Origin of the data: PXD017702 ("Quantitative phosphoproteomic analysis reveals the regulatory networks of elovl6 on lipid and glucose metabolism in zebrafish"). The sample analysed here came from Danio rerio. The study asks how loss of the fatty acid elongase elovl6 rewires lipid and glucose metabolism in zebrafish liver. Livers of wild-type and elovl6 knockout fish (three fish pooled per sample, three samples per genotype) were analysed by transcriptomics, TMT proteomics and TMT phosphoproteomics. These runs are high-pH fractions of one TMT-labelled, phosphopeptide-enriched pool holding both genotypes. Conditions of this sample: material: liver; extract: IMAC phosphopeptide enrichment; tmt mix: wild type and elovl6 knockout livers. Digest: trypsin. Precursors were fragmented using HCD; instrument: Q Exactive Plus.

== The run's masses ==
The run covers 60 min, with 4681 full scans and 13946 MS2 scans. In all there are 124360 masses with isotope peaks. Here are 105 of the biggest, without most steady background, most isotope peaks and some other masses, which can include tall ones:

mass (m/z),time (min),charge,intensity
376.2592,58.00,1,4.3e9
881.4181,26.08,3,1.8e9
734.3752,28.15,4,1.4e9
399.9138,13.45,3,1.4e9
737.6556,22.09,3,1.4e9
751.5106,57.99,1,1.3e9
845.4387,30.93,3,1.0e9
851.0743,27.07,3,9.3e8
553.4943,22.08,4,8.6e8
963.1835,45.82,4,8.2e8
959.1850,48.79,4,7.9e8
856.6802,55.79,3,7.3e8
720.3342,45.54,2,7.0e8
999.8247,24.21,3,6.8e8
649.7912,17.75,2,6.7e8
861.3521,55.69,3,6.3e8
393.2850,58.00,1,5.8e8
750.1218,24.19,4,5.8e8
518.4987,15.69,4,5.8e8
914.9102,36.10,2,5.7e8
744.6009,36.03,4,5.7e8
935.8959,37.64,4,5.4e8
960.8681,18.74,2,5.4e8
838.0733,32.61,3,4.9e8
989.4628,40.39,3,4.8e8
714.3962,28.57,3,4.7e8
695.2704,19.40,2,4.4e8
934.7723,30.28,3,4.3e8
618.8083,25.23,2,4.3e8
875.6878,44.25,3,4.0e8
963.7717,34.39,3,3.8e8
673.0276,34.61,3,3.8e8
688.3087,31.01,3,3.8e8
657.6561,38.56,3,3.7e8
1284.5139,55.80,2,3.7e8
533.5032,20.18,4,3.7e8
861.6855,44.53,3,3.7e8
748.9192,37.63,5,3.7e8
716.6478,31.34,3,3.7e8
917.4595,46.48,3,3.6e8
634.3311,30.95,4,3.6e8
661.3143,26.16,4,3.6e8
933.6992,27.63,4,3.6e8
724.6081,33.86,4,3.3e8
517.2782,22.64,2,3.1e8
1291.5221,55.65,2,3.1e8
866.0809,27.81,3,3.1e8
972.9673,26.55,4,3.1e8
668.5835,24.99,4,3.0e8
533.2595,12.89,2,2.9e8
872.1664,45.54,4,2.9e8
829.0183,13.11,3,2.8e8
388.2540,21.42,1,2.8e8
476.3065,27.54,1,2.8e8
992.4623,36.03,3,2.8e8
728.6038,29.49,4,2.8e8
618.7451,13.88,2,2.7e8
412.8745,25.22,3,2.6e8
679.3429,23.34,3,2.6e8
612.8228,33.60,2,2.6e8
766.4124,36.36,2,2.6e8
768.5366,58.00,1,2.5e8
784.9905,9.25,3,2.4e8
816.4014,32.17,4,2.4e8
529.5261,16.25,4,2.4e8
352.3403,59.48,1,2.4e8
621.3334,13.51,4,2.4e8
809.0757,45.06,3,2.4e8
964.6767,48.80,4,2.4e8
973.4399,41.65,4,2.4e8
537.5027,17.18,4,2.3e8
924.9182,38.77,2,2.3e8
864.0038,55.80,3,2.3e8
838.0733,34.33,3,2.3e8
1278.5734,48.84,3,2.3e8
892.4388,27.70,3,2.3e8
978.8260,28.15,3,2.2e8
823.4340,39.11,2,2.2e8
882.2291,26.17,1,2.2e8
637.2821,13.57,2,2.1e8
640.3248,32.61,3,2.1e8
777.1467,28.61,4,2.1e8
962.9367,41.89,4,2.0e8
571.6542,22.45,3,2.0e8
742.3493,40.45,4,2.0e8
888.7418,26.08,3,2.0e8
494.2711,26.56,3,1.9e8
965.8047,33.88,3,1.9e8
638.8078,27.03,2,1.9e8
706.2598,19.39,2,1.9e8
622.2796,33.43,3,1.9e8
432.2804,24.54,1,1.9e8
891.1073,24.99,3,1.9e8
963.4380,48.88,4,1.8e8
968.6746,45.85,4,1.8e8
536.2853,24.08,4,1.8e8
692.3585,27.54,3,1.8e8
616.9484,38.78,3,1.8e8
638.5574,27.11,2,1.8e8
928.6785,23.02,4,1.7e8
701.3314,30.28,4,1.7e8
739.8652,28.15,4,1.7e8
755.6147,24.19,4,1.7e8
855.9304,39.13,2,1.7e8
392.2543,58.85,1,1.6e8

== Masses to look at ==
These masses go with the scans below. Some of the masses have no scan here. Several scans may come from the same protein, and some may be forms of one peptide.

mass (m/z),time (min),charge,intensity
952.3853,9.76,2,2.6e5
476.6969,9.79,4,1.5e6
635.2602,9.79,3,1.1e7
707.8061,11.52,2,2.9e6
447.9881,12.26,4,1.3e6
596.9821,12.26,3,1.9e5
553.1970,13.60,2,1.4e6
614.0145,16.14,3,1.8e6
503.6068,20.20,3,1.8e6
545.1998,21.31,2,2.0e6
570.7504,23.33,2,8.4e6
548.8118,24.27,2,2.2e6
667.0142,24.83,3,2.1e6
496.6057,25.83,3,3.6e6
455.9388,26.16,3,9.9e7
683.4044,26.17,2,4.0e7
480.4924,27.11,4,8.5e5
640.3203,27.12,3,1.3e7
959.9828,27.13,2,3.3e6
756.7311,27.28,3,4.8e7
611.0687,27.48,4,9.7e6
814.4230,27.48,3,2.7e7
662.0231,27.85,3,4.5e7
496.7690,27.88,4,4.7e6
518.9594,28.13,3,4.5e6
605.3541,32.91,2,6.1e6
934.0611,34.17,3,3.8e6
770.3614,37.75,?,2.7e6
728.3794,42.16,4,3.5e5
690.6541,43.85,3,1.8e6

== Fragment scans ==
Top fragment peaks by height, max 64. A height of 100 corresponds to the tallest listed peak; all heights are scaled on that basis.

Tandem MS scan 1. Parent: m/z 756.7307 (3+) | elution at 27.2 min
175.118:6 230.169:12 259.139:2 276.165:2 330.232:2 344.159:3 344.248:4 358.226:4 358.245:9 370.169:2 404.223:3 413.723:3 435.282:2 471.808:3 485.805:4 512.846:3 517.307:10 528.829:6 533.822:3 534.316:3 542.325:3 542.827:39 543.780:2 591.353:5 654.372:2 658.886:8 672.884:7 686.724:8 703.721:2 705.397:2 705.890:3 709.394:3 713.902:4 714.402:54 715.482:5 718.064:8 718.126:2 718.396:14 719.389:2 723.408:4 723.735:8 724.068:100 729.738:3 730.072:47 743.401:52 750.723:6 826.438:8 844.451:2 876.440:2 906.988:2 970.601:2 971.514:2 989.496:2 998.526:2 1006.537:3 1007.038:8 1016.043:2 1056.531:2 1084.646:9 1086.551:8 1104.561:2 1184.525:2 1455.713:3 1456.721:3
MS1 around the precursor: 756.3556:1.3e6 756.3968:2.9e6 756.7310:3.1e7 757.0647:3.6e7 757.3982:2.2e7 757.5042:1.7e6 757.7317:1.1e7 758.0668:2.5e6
Proposed peptide: (tmt)-QK(tmt)PGTNPYT(ph)PELQTR
Confidence: confident
From: CDC42 effector protein (Rho GTPase-binding) 4b (cdc42ep4b, E7F7G6)
Identified fragments: y(1) at 175.118, whole tag at 230.169, y(2)-NH3 at 259.139, y(2) at 276.165, a(1) at 330.232, b(1) at 358.226, b(2)++ at 358.245, PGTN internal at 370.169, y(3) at 404.223, y(7)-H3PO4++ at 413.723, b(4)++ at 435.282, b(5)++ at 485.805, y(4) at 517.307, b(6)-H2O++ at 533.822, b(6)-NH3++ at 534.316, b(6)++ at 542.827, y(9)-H3PO4++ at 543.780, b(7)++ at 591.353, b(8)++ at 672.884, b(9)-H3PO4++ at 714.402, b(2) at 715.482, p-H3PO4+++ at 724.068, y(6) at 743.401, p-H2O+++ at 750.723, y(7)-H3PO4 at 826.438, b(11)++ at 876.440, y(14)-H3PO4++ at 906.988, b(5) at 970.601, y(8)-H3PO4 at 989.496, b(6) at 1084.646, y(9)-H3PO4 at 1086.551, y(9) at 1184.525, y(13)-H3PO4 at 1455.713, y(13)-H3PO4 isotope at 1456.721

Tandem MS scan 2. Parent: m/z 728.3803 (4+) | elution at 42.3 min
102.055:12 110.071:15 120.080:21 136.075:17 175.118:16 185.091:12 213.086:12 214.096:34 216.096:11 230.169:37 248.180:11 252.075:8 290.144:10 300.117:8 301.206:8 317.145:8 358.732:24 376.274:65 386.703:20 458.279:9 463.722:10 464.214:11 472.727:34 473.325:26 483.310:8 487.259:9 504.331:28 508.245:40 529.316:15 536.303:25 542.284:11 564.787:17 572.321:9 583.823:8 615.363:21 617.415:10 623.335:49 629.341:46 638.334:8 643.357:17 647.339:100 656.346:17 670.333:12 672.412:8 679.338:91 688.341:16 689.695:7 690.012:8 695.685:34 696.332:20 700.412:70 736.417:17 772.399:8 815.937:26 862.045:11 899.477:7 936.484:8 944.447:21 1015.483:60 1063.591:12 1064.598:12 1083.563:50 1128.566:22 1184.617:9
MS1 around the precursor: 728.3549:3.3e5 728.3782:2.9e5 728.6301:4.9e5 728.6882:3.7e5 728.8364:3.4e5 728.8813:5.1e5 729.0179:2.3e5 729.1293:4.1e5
Proposed peptide: (tmt)-EVANEGDALVAGGVSQTPSYLSC(cam)K(tmt)
Confidence: confident
From: Betaine--homocysteine S-methyltransferase 1 (bhmt, Q32LQ4)
Identified fragments: immonium E at 102.055, immonium Y at 136.075, whole tag at 230.169, SQT internal at 317.145, y(1) at 376.274, b(2) at 458.279, b(3) at 529.316, y(2) at 536.303, y(7)++ at 542.284, a(4) at 615.363, y(3) at 623.335, b(4) at 643.357, y(4) at 736.417, b(5) at 772.399, y(5) at 899.477, b(7) at 944.447, b(8) at 1015.483, y(7) at 1083.563, b(9) at 1128.566, y(8) at 1184.617

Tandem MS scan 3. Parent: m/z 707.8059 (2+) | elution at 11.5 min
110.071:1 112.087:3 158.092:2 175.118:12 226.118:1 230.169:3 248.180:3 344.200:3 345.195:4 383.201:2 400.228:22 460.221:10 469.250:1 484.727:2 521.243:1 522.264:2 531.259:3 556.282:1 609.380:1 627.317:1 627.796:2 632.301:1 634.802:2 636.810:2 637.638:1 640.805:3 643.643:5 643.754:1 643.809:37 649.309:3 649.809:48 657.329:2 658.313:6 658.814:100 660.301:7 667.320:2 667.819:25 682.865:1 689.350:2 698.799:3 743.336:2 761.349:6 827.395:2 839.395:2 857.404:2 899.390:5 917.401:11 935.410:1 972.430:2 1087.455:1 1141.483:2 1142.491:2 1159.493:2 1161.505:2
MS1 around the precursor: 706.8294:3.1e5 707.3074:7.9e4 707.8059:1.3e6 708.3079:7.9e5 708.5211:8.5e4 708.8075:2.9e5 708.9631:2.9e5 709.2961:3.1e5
Proposed peptide: (tmt)-DDAETSS(ph)PQR
Confidence: fairly confident
From: Uncharacterized protein zfhx2 isoform X1 (zfhx2, A0A8M1PYY4)
Identified fragments: immonium R-NH3 at 112.087, y(1)-NH3 at 158.092, y(1) at 175.118, PQ internal at 226.118, whole tag at 230.169, b(1) at 345.195, y(3)-NH3 at 383.201, y(3) at 400.228, b(2) at 460.221, y(4)-H3PO4 at 469.250, b(3) at 531.259, y(5)-H3PO4 at 556.282, y(6)-H3PO4 at 657.329, p-H3PO4++ at 658.814, b(4) at 660.301, p-H2O++ at 698.799, b(5)-H2O at 743.336, b(5) at 761.349, y(8)-H3PO4 at 857.404, b(7)-H3PO4 at 917.401, y(9)-H3PO4 at 972.430

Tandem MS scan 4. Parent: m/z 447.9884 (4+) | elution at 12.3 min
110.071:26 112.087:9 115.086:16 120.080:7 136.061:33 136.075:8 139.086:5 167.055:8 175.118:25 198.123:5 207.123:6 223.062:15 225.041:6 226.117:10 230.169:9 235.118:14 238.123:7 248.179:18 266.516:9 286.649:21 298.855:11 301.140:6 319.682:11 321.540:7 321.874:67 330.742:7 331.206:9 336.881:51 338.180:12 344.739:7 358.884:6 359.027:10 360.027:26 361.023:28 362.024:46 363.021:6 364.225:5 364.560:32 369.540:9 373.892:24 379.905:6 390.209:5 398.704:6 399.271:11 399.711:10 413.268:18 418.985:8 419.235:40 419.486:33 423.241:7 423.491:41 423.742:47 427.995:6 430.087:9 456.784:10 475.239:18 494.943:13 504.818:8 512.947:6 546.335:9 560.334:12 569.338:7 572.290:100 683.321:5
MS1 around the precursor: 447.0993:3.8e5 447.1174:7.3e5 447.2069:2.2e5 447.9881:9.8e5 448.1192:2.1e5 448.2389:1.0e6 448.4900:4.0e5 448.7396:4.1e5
Proposed peptide: (tmt)-K(tmt)THS(ph)PQPHYR
Confidence: confident
From: Centrosomal protein of 57 kDa isoform X1 (cep57, A0AC58HBQ5)
Identified fragments: immonium H at 110.071, immonium R-NH3 at 112.087, immonium Y at 136.075, y(1) at 175.118, whole tag at 230.169, y(3)++ at 238.123, y(4)++ at 286.649, y(2) at 338.180, b(2)++ at 344.739, b(3)++ at 413.268, p-H3PO4++++ at 423.491, p-H3PO4++++ isotope at 423.742, y(3) at 475.239, b(6)-H3PO4++ at 560.334, y(4) at 572.290, y(5)-NH3 at 683.321

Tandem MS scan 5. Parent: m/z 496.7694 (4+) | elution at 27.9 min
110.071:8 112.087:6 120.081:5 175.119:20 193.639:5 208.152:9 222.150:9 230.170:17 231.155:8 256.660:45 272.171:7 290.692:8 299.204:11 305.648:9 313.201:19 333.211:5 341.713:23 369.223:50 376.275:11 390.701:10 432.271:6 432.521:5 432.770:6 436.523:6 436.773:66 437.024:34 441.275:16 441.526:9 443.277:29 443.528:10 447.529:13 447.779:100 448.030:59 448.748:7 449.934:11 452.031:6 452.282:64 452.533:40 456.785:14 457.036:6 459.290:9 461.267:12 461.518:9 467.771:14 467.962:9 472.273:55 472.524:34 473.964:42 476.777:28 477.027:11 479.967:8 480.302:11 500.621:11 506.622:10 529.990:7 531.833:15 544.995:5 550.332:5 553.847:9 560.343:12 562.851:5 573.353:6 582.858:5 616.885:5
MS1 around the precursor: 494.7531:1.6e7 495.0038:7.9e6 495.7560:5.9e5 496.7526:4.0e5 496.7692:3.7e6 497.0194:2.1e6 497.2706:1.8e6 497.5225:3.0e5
Proposed peptide: (tmt)-RGS(ph)IGPLK(tmt)TS(ph)PPR
Confidence: fairly confident
Other contenders: (tmt)-RGS(ph)IGPLK(tmt)T(ph)SPPR - doubtful
From: Epsin-3 isoform X1 (epn3a, A0AC58J3P7)
Identified fragments, assuming the first: immonium R-NH3 at 112.087, y(1) at 175.119, b(1)++ at 193.639, b(2)++ at 222.150, whole tag at 230.170, b(3)-H3PO4++ at 256.660, y(2) at 272.171, b(3)++ at 305.648, b(4)-H3PO4++ at 313.201, b(5)-H3PO4++ at 341.713, y(3) at 369.223, b(5)++ at 390.701, b(8)+++ at 449.934, p-H3PO4++++ at 472.273, p-H3PO4++++ isotope at 472.524, y(8)-H3PO4++ at 553.847

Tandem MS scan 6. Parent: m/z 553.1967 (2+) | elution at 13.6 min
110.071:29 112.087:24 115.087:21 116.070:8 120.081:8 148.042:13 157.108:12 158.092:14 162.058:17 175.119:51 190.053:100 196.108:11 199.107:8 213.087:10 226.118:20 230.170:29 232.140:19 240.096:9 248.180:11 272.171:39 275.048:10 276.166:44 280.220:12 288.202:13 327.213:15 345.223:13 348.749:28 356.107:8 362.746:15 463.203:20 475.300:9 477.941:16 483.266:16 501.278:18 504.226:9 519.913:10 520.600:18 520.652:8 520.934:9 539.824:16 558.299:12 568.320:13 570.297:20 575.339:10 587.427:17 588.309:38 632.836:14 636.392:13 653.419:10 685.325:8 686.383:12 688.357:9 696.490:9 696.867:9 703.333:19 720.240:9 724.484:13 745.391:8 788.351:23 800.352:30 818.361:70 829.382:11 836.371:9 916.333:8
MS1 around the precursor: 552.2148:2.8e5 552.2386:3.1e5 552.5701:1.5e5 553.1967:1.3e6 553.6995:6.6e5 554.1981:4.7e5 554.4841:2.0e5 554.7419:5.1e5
Proposed peptide: (ac)-M(ox)DDSS(ph)SLGR
Confidence: tentative
Other contenders: (ac)-M(ox)DDSSS(ph)LGR - doubtful
From: Rab GTPase-activating protein 1-like isoform X1 (rabgap1l, A0AC58IFA0)
Identified fragments, assuming the first: immonium R-NH3 at 112.087, y(1)-H2O at 157.108, y(1)-NH3 at 158.092, a(1) at 162.058, y(1) at 175.119, b(1) at 190.053, y(2) at 232.140, y(3)-H2O at 327.213, y(3) at 345.223, b(3)-CH4SO at 356.107, y(5)-H3PO4 at 501.278, y(6)-H3PO4 at 588.309, y(7)-H3PO4 at 703.333, y(8)-H3PO4 at 818.361, y(8) at 916.333

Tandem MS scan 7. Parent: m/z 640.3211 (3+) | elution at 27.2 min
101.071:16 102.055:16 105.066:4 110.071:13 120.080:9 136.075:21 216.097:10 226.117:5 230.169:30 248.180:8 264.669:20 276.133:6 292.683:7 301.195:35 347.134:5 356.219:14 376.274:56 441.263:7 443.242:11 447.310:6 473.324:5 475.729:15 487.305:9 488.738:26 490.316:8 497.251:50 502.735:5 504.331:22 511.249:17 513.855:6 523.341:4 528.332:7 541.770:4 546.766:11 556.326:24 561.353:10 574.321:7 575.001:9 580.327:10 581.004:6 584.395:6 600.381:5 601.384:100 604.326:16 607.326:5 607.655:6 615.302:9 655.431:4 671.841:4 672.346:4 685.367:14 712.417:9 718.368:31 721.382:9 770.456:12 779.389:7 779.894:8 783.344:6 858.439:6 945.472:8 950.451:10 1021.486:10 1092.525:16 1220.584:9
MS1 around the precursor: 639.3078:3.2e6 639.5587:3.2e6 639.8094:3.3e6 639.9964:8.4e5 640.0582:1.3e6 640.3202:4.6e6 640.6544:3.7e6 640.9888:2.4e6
Proposed peptide: (tmt)-GPGYNYS(ph)AAQPQK(tmt)
Confidence: confident
From: Claudin 15-like b isoform X1 (cldn15lb, A0AB32T3I7)
Identified fragments: immonium Q at 101.071, immonium Y at 136.075, QP internal at 226.117, whole tag at 230.169, y(3)-NH3++ at 292.683, y(3)++ at 301.195, y(1) at 376.274, b(3) at 441.263, y(2)-NH3 at 487.305, y(2) at 504.331, y(7)-NH3++ at 511.249, y(3) at 601.384, b(4) at 604.326, p-H3PO4+++ at 607.655, y(4)-NH3 at 712.417, b(5) at 718.368, b(7)-H3PO4 at 950.451, b(8)-H3PO4 at 1021.486, b(9)-H3PO4 at 1092.525, b(10)-H3PO4 at 1220.584

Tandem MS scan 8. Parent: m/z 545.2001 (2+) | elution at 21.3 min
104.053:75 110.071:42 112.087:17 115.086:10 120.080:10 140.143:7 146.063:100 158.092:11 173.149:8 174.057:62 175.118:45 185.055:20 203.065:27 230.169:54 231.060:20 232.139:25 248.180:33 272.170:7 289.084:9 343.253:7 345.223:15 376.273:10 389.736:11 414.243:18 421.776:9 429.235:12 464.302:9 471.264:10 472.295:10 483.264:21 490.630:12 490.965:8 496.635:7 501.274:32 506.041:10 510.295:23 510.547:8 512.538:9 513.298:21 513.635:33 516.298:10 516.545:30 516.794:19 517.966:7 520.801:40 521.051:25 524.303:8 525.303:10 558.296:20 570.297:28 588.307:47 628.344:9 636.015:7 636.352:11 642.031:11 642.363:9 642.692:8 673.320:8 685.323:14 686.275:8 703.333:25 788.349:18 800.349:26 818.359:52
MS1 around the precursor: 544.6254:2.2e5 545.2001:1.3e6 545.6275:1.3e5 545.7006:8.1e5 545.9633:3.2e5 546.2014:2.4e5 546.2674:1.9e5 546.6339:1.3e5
Proposed peptide: (ac)-MDDSSS(ph)LGR
Confidence: fairly confident
Other contenders: (ac)-MDDSS(ph)SLGR - doubtful
From: Rab GTPase-activating protein 1-like isoform X1 (rabgap1l, A0AC58IFA0)
Identified fragments, assuming the first: immonium M at 104.053, immonium R-NH3 at 112.087, a(1) at 146.063, y(1)-NH3 at 158.092, b(1) at 174.057, y(1) at 175.118, y(2) at 232.139, b(2) at 289.084, y(3) at 345.223, y(4)-H3PO4 at 414.243, y(5)-H3PO4 at 501.274, y(6)-H3PO4 at 588.307, y(7)-H3PO4 at 703.333, y(8)-H3PO4 at 818.359

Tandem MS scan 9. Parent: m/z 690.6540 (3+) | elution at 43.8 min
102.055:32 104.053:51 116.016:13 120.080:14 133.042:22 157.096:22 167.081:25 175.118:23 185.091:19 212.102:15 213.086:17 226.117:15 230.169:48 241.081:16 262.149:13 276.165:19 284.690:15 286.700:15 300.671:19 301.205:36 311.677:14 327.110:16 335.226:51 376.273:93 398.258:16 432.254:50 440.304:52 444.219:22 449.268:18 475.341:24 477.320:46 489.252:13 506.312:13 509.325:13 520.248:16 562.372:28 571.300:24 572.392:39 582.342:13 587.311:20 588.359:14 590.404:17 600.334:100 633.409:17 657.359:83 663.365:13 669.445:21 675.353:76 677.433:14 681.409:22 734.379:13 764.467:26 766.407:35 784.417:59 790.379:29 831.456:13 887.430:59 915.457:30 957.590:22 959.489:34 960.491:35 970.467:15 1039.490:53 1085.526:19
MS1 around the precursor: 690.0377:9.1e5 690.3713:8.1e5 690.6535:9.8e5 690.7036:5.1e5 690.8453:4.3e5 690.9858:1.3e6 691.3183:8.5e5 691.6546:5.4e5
Proposed peptide: (tmt)-PLC(cam)PSMST(ph)PDGWGVTR
Confidence: tentative
Other contenders: (tmt)-PLC(cam)PSMS(ph)TPDGWGVTR - doubtful
From: Betaine--homocysteine S-methyltransferase 1 (bhmt, Q32LQ4)
Identified fragments, assuming the first: immonium M at 104.053, immonium C(cam) at 133.042, GV internal at 157.096, PS-H2O internal at 167.081, y(1) at 175.118, PS internal at 185.091, PD internal at 213.086, whole tag at 230.169, y(2) at 276.165, y(4) at 432.254, b(2) at 440.304, y(8)++ at 444.219, b(3) at 600.334, y(6) at 675.353, b(5)-H2O at 766.407, b(5) at 784.417, y(7) at 790.379, y(8) at 887.430, b(6) at 915.457, y(9)-H3PO4 at 970.467, b(8)-H3PO4 at 1085.526

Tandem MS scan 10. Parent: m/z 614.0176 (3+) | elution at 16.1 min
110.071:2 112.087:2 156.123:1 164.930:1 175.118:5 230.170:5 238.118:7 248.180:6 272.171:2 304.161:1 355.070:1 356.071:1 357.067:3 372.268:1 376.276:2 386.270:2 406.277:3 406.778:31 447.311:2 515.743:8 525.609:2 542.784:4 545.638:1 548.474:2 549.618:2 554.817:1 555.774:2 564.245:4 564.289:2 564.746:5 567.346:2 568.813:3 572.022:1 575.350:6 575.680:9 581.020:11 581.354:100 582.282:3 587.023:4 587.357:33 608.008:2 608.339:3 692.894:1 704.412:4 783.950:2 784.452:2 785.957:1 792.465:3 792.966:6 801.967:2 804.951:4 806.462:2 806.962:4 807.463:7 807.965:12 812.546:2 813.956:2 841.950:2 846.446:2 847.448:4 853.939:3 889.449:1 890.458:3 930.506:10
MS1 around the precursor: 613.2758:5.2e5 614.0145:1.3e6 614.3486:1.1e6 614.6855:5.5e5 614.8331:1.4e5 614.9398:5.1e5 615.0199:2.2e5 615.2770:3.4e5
Proposed peptide: (tmt)-RK(tmt)S(ph)PEGAEAK(tmt)
Confidence: confident
From: High mobility group nucleosome-binding domain-containing protein 3 (hmgn3, E9QH74)
Identified fragments: immonium R-NH3 at 112.087, whole tag at 230.170, b(2)++ at 372.268, y(1) at 376.276, b(1) at 386.270, b(3)-H3PO4++ at 406.778, y(2) at 447.311, b(5)++ at 568.813, p-H3PO4+++ at 581.354, p-H2O+++ at 608.008, p-NH3+++ at 608.339, y(5) at 704.412, b(3)-H3PO4 at 812.546, y(7) at 930.506

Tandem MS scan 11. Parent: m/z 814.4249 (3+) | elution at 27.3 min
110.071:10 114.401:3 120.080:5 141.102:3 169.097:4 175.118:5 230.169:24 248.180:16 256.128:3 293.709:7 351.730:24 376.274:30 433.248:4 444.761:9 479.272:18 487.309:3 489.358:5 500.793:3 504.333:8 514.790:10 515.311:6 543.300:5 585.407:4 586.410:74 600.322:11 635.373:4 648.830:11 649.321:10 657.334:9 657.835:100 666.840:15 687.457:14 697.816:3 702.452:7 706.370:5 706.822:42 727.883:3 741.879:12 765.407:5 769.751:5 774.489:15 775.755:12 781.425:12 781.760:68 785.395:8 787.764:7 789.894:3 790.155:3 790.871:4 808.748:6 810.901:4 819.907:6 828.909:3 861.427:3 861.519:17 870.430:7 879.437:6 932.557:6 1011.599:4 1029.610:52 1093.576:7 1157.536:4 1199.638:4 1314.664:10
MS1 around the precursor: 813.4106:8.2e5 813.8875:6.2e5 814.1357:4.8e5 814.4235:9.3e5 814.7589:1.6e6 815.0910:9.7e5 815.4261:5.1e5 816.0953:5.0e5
Proposed peptide: (tmt)-K(tmt)DGES(ph)AGNDPASSTPLK(tmt)
Confidence: confident
From: Uncharacterized protein si:ch211-132g1.3 isoform X1 (si:ch211-132g1.3, A0AC58JFY6)
Identified fragments: PA-CO internal at 141.102, PA internal at 169.097, whole tag at 230.169, PAS internal at 256.128, y(3)++ at 293.709, b(2)++ at 351.730, y(1) at 376.274, b(4)++ at 444.761, b(5)-H3PO4++ at 479.272, y(2) at 489.358, b(6)-H3PO4++ at 514.790, y(8)++ at 515.311, b(7)-H3PO4++ at 543.300, y(3) at 586.410, b(8)-H3PO4++ at 600.322, b(9)-H3PO4++ at 657.835, y(4) at 687.457, b(9)-H2O++ at 697.816, b(2) at 702.452, b(9)++ at 706.822, b(11)-H3PO4++ at 741.879, y(5) at 774.489, p-H3PO4+++ at 781.760, b(12)-H3PO4++ at 785.395, b(11)++ at 790.871, p-NH3+++ at 808.748, b(13)-H3PO4++ at 828.909, y(6) at 861.519, b(14)-H3PO4++ at 879.437, y(7) at 932.557, y(8)-H2O at 1011.599, y(8) at 1029.610, b(8)-H3PO4 at 1199.638, b(9)-H3PO4 at 1314.664

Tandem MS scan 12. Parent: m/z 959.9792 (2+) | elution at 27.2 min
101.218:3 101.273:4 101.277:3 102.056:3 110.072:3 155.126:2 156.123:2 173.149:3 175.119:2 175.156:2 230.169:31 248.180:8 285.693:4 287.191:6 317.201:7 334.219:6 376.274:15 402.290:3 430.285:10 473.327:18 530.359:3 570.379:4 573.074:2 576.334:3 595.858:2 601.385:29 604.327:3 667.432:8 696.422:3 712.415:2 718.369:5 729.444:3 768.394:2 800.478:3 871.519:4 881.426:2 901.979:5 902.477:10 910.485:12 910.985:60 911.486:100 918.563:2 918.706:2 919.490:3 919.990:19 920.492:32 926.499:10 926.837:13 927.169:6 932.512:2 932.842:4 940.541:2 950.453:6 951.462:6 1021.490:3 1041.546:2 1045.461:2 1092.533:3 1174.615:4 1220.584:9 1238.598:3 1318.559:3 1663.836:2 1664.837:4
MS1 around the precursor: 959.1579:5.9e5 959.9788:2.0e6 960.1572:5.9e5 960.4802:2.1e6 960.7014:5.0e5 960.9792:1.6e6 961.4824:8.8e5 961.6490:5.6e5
Same neutral mass as scan 7, at another charge and at about the same time. The peaks in common include that scan's b(4), b(5), y(1) and y(3).
Proposed peptide: (tmt)-GPGYNYS(ph)AAQPQK(tmt)
Confidence: confident
From: Claudin 15-like b isoform X1 (cldn15lb, A0AB32T3I7)
Identified fragments: whole tag at 230.169, b(1) at 287.191, y(1) at 376.274, a(4) at 576.334, y(3) at 601.385, b(4) at 604.327, y(4)-NH3 at 712.415, b(5) at 718.369, y(4) at 729.444, y(5) at 800.478, y(6) at 871.519, b(6) at 881.426, p-H3PO4++ at 910.985, p-H3PO4++ isotope at 911.486, y(7)-H3PO4 at 940.541, b(7)-H3PO4 at 950.453, p-NH3++ at 951.462, b(8)-H3PO4 at 1021.490, b(9)-H3PO4 at 1092.533, b(10)-H3PO4 at 1220.584, b(10) at 1318.559

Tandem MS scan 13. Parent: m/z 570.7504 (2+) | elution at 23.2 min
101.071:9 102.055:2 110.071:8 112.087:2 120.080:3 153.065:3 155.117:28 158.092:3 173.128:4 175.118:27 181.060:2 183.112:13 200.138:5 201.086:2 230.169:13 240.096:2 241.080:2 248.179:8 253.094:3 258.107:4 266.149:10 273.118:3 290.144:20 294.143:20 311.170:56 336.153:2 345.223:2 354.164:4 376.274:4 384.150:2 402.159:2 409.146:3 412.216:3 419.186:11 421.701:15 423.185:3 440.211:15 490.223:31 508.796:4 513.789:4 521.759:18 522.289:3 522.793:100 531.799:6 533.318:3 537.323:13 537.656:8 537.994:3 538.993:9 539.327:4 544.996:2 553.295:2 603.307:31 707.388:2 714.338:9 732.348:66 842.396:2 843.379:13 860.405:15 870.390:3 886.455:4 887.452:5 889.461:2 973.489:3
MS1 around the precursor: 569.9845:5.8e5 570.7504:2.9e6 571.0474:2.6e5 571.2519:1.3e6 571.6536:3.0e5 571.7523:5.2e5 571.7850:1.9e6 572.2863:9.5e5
Proposed peptide: not identified

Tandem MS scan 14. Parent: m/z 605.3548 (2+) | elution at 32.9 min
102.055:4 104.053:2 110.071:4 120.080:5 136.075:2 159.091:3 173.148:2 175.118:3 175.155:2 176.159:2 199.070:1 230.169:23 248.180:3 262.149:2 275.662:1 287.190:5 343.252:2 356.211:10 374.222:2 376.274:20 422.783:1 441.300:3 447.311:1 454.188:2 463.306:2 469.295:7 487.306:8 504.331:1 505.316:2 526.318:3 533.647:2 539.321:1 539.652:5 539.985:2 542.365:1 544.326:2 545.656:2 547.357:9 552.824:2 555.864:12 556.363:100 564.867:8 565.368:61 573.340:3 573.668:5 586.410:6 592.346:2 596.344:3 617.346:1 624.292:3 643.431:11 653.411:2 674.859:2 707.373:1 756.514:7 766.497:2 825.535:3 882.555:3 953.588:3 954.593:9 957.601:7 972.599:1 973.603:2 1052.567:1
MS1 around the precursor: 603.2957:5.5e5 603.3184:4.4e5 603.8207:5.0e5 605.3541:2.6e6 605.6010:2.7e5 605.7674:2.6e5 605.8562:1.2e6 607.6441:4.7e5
Proposed peptide: (tmt)-GS(ph)IGPLK(tmt)
Confidence: leaning
From: Epsin-3 isoform X1 (epn3a, A0AC58J3P7), if the peptide is right
Identified fragments: whole tag at 230.169, b(1) at 287.190, b(2)-H3PO4 at 356.211, y(1) at 376.274, b(2) at 454.188, b(3)-H3PO4 at 469.295, b(4)-H3PO4 at 526.318, p-H3PO4++ at 556.363, y(3) at 586.410, p-H2O++ at 596.344, b(4) at 624.292, y(4) at 643.431, y(5) at 756.514, y(6)-H3PO4 at 825.535

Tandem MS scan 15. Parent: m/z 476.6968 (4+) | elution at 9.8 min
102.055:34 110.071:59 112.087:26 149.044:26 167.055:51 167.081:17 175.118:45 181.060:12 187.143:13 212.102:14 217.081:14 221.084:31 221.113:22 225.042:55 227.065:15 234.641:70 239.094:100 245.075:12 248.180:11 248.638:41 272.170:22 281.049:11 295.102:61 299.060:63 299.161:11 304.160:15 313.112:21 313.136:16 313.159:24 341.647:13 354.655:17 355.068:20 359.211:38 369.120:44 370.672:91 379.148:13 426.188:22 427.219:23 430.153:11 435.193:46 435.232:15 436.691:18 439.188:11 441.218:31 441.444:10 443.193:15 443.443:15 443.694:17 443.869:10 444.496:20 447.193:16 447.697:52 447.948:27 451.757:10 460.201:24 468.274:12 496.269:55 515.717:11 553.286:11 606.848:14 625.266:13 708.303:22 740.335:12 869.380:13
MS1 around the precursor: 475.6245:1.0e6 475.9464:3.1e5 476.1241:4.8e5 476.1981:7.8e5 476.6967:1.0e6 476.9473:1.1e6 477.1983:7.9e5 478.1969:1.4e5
Proposed peptide: (tmt)-EHEDEPNTS(ph)DHER
Confidence: confident
From: Si:ch73-37h15.2 (ttf1.6, F1Q786)
Identified fragments: immonium E at 102.055, immonium H at 110.071, immonium R-NH3 at 112.087, y(1) at 175.118, y(3)++ at 221.113, b(2)++ at 248.638, y(2) at 304.160, y(5)-H3PO4++ at 313.136, b(3)++ at 313.159, b(1) at 359.211, b(4)++ at 370.672, b(5)-H2O++ at 426.188, b(5)++ at 435.193, y(3) at 441.218, a(2) at 468.274, b(2) at 496.269, y(5)-H3PO4 at 625.266, b(4) at 740.335, b(5) at 869.380

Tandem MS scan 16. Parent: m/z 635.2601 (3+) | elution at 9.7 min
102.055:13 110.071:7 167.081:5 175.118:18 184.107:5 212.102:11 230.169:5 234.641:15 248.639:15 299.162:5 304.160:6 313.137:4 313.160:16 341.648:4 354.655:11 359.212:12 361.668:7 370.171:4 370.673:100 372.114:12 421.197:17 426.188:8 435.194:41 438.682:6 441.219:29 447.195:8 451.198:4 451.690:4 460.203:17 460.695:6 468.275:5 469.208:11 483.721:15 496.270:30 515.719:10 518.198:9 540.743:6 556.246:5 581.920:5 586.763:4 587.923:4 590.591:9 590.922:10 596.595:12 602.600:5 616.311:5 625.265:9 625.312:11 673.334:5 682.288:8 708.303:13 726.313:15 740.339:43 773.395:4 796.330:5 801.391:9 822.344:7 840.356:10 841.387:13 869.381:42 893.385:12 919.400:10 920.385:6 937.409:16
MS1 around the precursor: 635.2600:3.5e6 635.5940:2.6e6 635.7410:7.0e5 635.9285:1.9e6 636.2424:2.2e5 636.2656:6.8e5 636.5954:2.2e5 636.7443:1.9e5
The same neutral mass as scan 15, in a different charge state and at about the same time. The peaks in common include that scan's b(3)++, b(4), b(4)++, b(5), b(5)++, y(1), y(2) and y(3).
Proposed peptide: (tmt)-EHEDEPNTS(ph)DHER
Confidence: confident
From: Si:ch73-37h15.2 (ttf1.6, F1Q786)
Identified fragments: immonium E at 102.055, immonium H at 110.071, y(1) at 175.118, PN-CO internal at 184.107, PN internal at 212.102, whole tag at 230.169, b(2)++ at 248.639, y(2) at 304.160, y(5)-H3PO4++ at 313.137, b(3)++ at 313.160, b(1) at 359.212, b(4)-H2O++ at 361.668, b(4)++ at 370.673, b(5)-H2O++ at 426.188, b(5)++ at 435.194, y(3) at 441.219, a(2) at 468.275, y(8)-H3PO4++ at 469.208, b(6)++ at 483.721, b(2) at 496.270, y(8)++ at 518.198, b(7)++ at 540.743, y(4) at 556.246, p-H3PO4+++ at 602.600, y(5)-H3PO4 at 625.265, b(3) at 625.312, y(6)-H3PO4 at 726.313, b(4) at 740.339, y(7)-H3PO4 at 840.356, a(5) at 841.387, b(5) at 869.381, y(8)-H3PO4 at 937.409

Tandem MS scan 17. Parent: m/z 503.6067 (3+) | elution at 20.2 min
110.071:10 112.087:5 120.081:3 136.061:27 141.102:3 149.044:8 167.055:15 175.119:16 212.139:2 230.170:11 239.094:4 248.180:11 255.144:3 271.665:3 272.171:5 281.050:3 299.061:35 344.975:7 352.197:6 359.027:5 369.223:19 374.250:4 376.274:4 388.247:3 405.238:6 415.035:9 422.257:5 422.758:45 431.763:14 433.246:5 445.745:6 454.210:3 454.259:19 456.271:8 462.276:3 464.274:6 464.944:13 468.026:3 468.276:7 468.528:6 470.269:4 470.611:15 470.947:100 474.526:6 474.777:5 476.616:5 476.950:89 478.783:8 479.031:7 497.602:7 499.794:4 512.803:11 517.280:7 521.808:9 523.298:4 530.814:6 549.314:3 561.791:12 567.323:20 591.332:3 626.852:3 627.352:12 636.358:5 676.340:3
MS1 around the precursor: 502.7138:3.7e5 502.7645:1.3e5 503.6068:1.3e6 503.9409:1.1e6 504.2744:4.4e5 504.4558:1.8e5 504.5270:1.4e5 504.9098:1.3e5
Proposed peptide: (tmt)-GMK(tmt)S(ph)PTPPR
Confidence: confident
From: Myomesin-2 isoform X1 (myom2b, A0AC58H3X5)
Identified fragments: immonium R-NH3 at 112.087, y(1) at 175.119, whole tag at 230.170, y(2)-NH3 at 255.144, y(2) at 272.171, y(3)-NH3 at 352.197, y(3) at 369.223, b(3)++ at 388.247, b(4)-H3PO4++ at 422.758, y(4) at 470.269, p-H3PO4+++ at 470.947, p-H2O+++ at 497.602, b(6)-H3PO4++ at 521.808, y(5)-H2O at 549.314, b(6)-H2O++ at 561.791, y(5) at 567.323

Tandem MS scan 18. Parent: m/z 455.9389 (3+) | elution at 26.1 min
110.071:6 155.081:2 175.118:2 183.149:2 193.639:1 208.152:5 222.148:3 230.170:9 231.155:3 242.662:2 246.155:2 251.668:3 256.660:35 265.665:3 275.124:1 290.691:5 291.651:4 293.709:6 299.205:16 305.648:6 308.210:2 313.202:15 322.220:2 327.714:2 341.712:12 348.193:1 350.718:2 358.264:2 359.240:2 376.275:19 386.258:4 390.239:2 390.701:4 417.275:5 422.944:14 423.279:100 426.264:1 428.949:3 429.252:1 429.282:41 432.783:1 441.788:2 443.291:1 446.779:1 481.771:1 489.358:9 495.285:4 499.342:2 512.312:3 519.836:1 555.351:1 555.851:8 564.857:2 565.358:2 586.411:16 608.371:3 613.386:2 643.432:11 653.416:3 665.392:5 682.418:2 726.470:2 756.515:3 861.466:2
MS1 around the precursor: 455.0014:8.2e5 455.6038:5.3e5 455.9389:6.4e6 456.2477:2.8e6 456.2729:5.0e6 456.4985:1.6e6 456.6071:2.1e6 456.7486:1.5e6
Compared with scan 5, the neutral mass is about 618.25 Da lighter. Shared peaks include that scan's b(1)++, b(2)++, b(3)++ and b(5)++.
Proposed peptide: (tmt)-RGS(ph)IGPLK(tmt)
Confidence: confident
From: Epsin-3 isoform X1 (epn3a, A0AC58J3P7)
Identified fragments: GP internal at 155.081, b(1)++ at 193.639, b(2)++ at 222.148, whole tag at 230.170, b(3)-H3PO4++ at 256.660, y(3)++ at 293.709, b(3)++ at 305.648, b(4)-H3PO4++ at 313.202, y(4)++ at 322.220, b(5)-H3PO4++ at 341.712, y(1)-H2O at 358.264, y(1) at 376.275, b(6)-H3PO4++ at 390.239, b(5)++ at 390.701, p-H3PO4+++ at 423.279, b(2)-NH3 at 426.264, y(7)-H3PO4++ at 441.788, b(2) at 443.291, b(7)-H3PO4++ at 446.779, y(7)-H2O++ at 481.771, y(2) at 489.358, b(3)-H3PO4 at 512.312, y(3) at 586.411, y(4) at 643.432, b(5)-H3PO4 at 682.418, y(5) at 756.515

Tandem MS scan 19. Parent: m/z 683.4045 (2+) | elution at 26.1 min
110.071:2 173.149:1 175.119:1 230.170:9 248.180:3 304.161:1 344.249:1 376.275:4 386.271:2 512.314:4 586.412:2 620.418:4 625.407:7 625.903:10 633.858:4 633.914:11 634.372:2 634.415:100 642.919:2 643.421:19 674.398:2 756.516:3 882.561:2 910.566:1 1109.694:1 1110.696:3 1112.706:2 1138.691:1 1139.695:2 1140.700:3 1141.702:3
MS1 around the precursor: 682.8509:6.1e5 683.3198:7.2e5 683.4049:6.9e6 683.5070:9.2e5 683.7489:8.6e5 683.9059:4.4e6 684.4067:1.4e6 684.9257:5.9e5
Same neutral mass as scan 18, in a different charge state and at about the same time. The peaks in common include that scan's y(1), y(3) and y(5).
Proposed peptide: (tmt)-RGS(ph)IGPLK(tmt)
Confidence: confident
From: Epsin-3 isoform X1 (epn3a, A0AC58J3P7)
Identified fragments: whole tag at 230.170, y(1) at 376.275, b(1) at 386.271, b(3)-H3PO4 at 512.314, y(3) at 586.412, p-H3PO4++ at 634.415, p-H2O++ at 674.398, y(5) at 756.516, y(7)-H3PO4 at 882.561

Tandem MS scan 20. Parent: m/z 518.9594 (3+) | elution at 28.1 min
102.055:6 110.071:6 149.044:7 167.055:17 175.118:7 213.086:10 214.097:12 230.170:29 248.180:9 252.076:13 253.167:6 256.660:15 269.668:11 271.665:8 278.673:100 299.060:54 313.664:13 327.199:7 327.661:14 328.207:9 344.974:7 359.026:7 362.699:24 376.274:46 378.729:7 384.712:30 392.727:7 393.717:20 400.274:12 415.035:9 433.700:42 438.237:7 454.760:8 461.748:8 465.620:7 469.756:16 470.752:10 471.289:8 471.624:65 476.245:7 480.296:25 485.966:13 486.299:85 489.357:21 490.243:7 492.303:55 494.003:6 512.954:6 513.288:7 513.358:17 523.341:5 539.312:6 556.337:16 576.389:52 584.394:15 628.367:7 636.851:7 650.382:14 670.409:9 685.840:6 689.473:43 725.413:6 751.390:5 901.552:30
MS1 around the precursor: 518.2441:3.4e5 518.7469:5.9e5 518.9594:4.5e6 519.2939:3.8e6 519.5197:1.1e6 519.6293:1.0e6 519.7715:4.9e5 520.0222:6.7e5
Proposed peptide: (tmt)-RTS(ph)PDISLK(tmt)
Confidence: fairly confident
Other contenders: (tmt)-RT(ph)SPDISLK(tmt) - doubtful
From: PMS1 protein homolog 1 isoform X1 (pms1, A0AB32TWV9)
Identified fragments, assuming the first: PD internal at 213.086, whole tag at 230.170, b(3)-H3PO4++ at 278.673, b(4)-H3PO4++ at 327.199, b(3)++ at 327.661, y(1) at 376.274, b(5)-H3PO4++ at 384.712, b(5)++ at 433.700, p-H3PO4+++ at 486.299, y(2) at 489.357, b(6)++ at 490.243, p-H2O+++ at 512.954, p-H2O+++ isotope at 513.288, b(3)-H3PO4 at 556.337, y(3) at 576.389, y(4) at 689.473, y(6) at 901.552

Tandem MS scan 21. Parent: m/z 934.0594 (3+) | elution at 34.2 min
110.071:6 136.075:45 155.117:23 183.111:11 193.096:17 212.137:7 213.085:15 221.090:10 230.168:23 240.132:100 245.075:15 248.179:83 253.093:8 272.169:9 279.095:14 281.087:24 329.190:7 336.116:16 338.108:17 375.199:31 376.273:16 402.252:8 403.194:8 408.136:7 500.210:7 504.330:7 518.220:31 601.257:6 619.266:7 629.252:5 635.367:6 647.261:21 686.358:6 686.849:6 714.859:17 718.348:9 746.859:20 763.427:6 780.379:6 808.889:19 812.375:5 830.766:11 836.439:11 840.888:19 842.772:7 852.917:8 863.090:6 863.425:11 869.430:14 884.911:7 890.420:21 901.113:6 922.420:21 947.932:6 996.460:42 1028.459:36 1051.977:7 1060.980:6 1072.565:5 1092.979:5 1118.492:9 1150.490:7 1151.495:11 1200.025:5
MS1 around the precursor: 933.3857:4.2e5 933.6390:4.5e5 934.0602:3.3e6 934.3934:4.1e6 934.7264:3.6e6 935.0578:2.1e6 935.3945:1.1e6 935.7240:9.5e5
Proposed peptide: unidentified

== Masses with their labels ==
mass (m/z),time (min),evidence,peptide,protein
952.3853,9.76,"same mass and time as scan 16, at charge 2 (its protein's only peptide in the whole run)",(tmt)-EHEDEPNTS(ph)DHER,ttf1.6 (rests on one peptide)
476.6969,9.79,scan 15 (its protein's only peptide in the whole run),(tmt)-EHEDEPNTS(ph)DHER,ttf1.6 (rests on one peptide)
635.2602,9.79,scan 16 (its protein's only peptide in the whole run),(tmt)-EHEDEPNTS(ph)DHER,ttf1.6 (rests on one peptide)
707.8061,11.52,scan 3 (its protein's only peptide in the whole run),(tmt)-DDAETSS(ph)PQR,zfhx2 (rests on one peptide)
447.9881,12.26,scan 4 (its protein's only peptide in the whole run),(tmt)-K(tmt)THS(ph)PQPHYR,cep57 (rests on one peptide)
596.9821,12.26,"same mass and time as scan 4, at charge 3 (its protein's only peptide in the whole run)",(tmt)-K(tmt)THS(ph)PQPHYR,cep57 (rests on one peptide)
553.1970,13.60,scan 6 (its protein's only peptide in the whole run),(ac)-M(ox)DDSS(ph)SLGR (site uncertain),rabgap1l (rests on one peptide)
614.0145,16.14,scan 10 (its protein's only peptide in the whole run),(tmt)-RK(tmt)S(ph)PEGAEAK(tmt),hmgn3 (rests on one peptide)
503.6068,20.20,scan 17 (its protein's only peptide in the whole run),(tmt)-GMK(tmt)S(ph)PTPPR,myom2b (rests on one peptide)
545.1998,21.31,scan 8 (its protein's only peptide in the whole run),(ac)-MDDSSS(ph)LGR (site uncertain),rabgap1l (rests on one peptide)
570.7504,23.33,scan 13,unknown,-
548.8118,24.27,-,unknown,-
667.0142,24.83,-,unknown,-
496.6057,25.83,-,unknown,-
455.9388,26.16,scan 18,(tmt)-RGS(ph)IGPLK(tmt),epn3a
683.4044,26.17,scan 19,(tmt)-RGS(ph)IGPLK(tmt),epn3a
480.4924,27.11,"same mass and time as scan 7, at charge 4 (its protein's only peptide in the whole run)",(tmt)-GPGYNYS(ph)AAQPQK(tmt),cldn15lb (rests on one peptide)
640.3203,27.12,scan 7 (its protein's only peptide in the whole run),(tmt)-GPGYNYS(ph)AAQPQK(tmt),cldn15lb (rests on one peptide)
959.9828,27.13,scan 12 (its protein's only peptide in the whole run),(tmt)-GPGYNYS(ph)AAQPQK(tmt),cldn15lb (rests on one peptide)
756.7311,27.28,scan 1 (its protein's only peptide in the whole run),(tmt)-QK(tmt)PGTNPYT(ph)PELQTR,cdc42ep4b (rests on one peptide)
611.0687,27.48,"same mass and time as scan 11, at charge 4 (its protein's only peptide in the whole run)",(tmt)-K(tmt)DGES(ph)AGNDPASSTPLK(tmt),si:ch211-132g1.3 (rests on one peptide)
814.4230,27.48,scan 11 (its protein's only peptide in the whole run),(tmt)-K(tmt)DGES(ph)AGNDPASSTPLK(tmt),si:ch211-132g1.3 (rests on one peptide)
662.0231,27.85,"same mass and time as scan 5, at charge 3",(tmt)-RGS(ph)IGPLK(tmt)TS(ph)PPR (site uncertain),epn3a
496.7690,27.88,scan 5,(tmt)-RGS(ph)IGPLK(tmt)TS(ph)PPR (site uncertain),epn3a
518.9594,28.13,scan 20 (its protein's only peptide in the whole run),(tmt)-RTS(ph)PDISLK(tmt) (site uncertain),pms1 (rests on one peptide)
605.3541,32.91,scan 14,(tmt)-GS(ph)IGPLK(tmt) (uncertain),"epn3a, if the peptide is right"
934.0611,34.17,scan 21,unknown,-
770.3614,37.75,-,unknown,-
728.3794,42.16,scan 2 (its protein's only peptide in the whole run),(tmt)-EVANEGDALVAGGVSQTPSYLSC(cam)K(tmt),bhmt (rests on one peptide)
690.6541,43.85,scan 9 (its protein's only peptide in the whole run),(tmt)-PLC(cam)PSMST(ph)PDGWGVTR (site uncertain),bhmt (rests on one peptide)

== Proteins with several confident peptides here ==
- Scans 2 and 9: 2 peptides of Betaine--homocysteine S-methyltransferase 1 (bhmt, Q32LQ4). These scans cover residues 104-127 and 357-372 of its 400 residues.
- Scans 5, 18 and 19: 2 peptides of Epsin-3 isoform X1 (epn3a, A0AC58J3P7). These scans cover residues 456-468 of its 645 residues. Scan 14 may belong here too.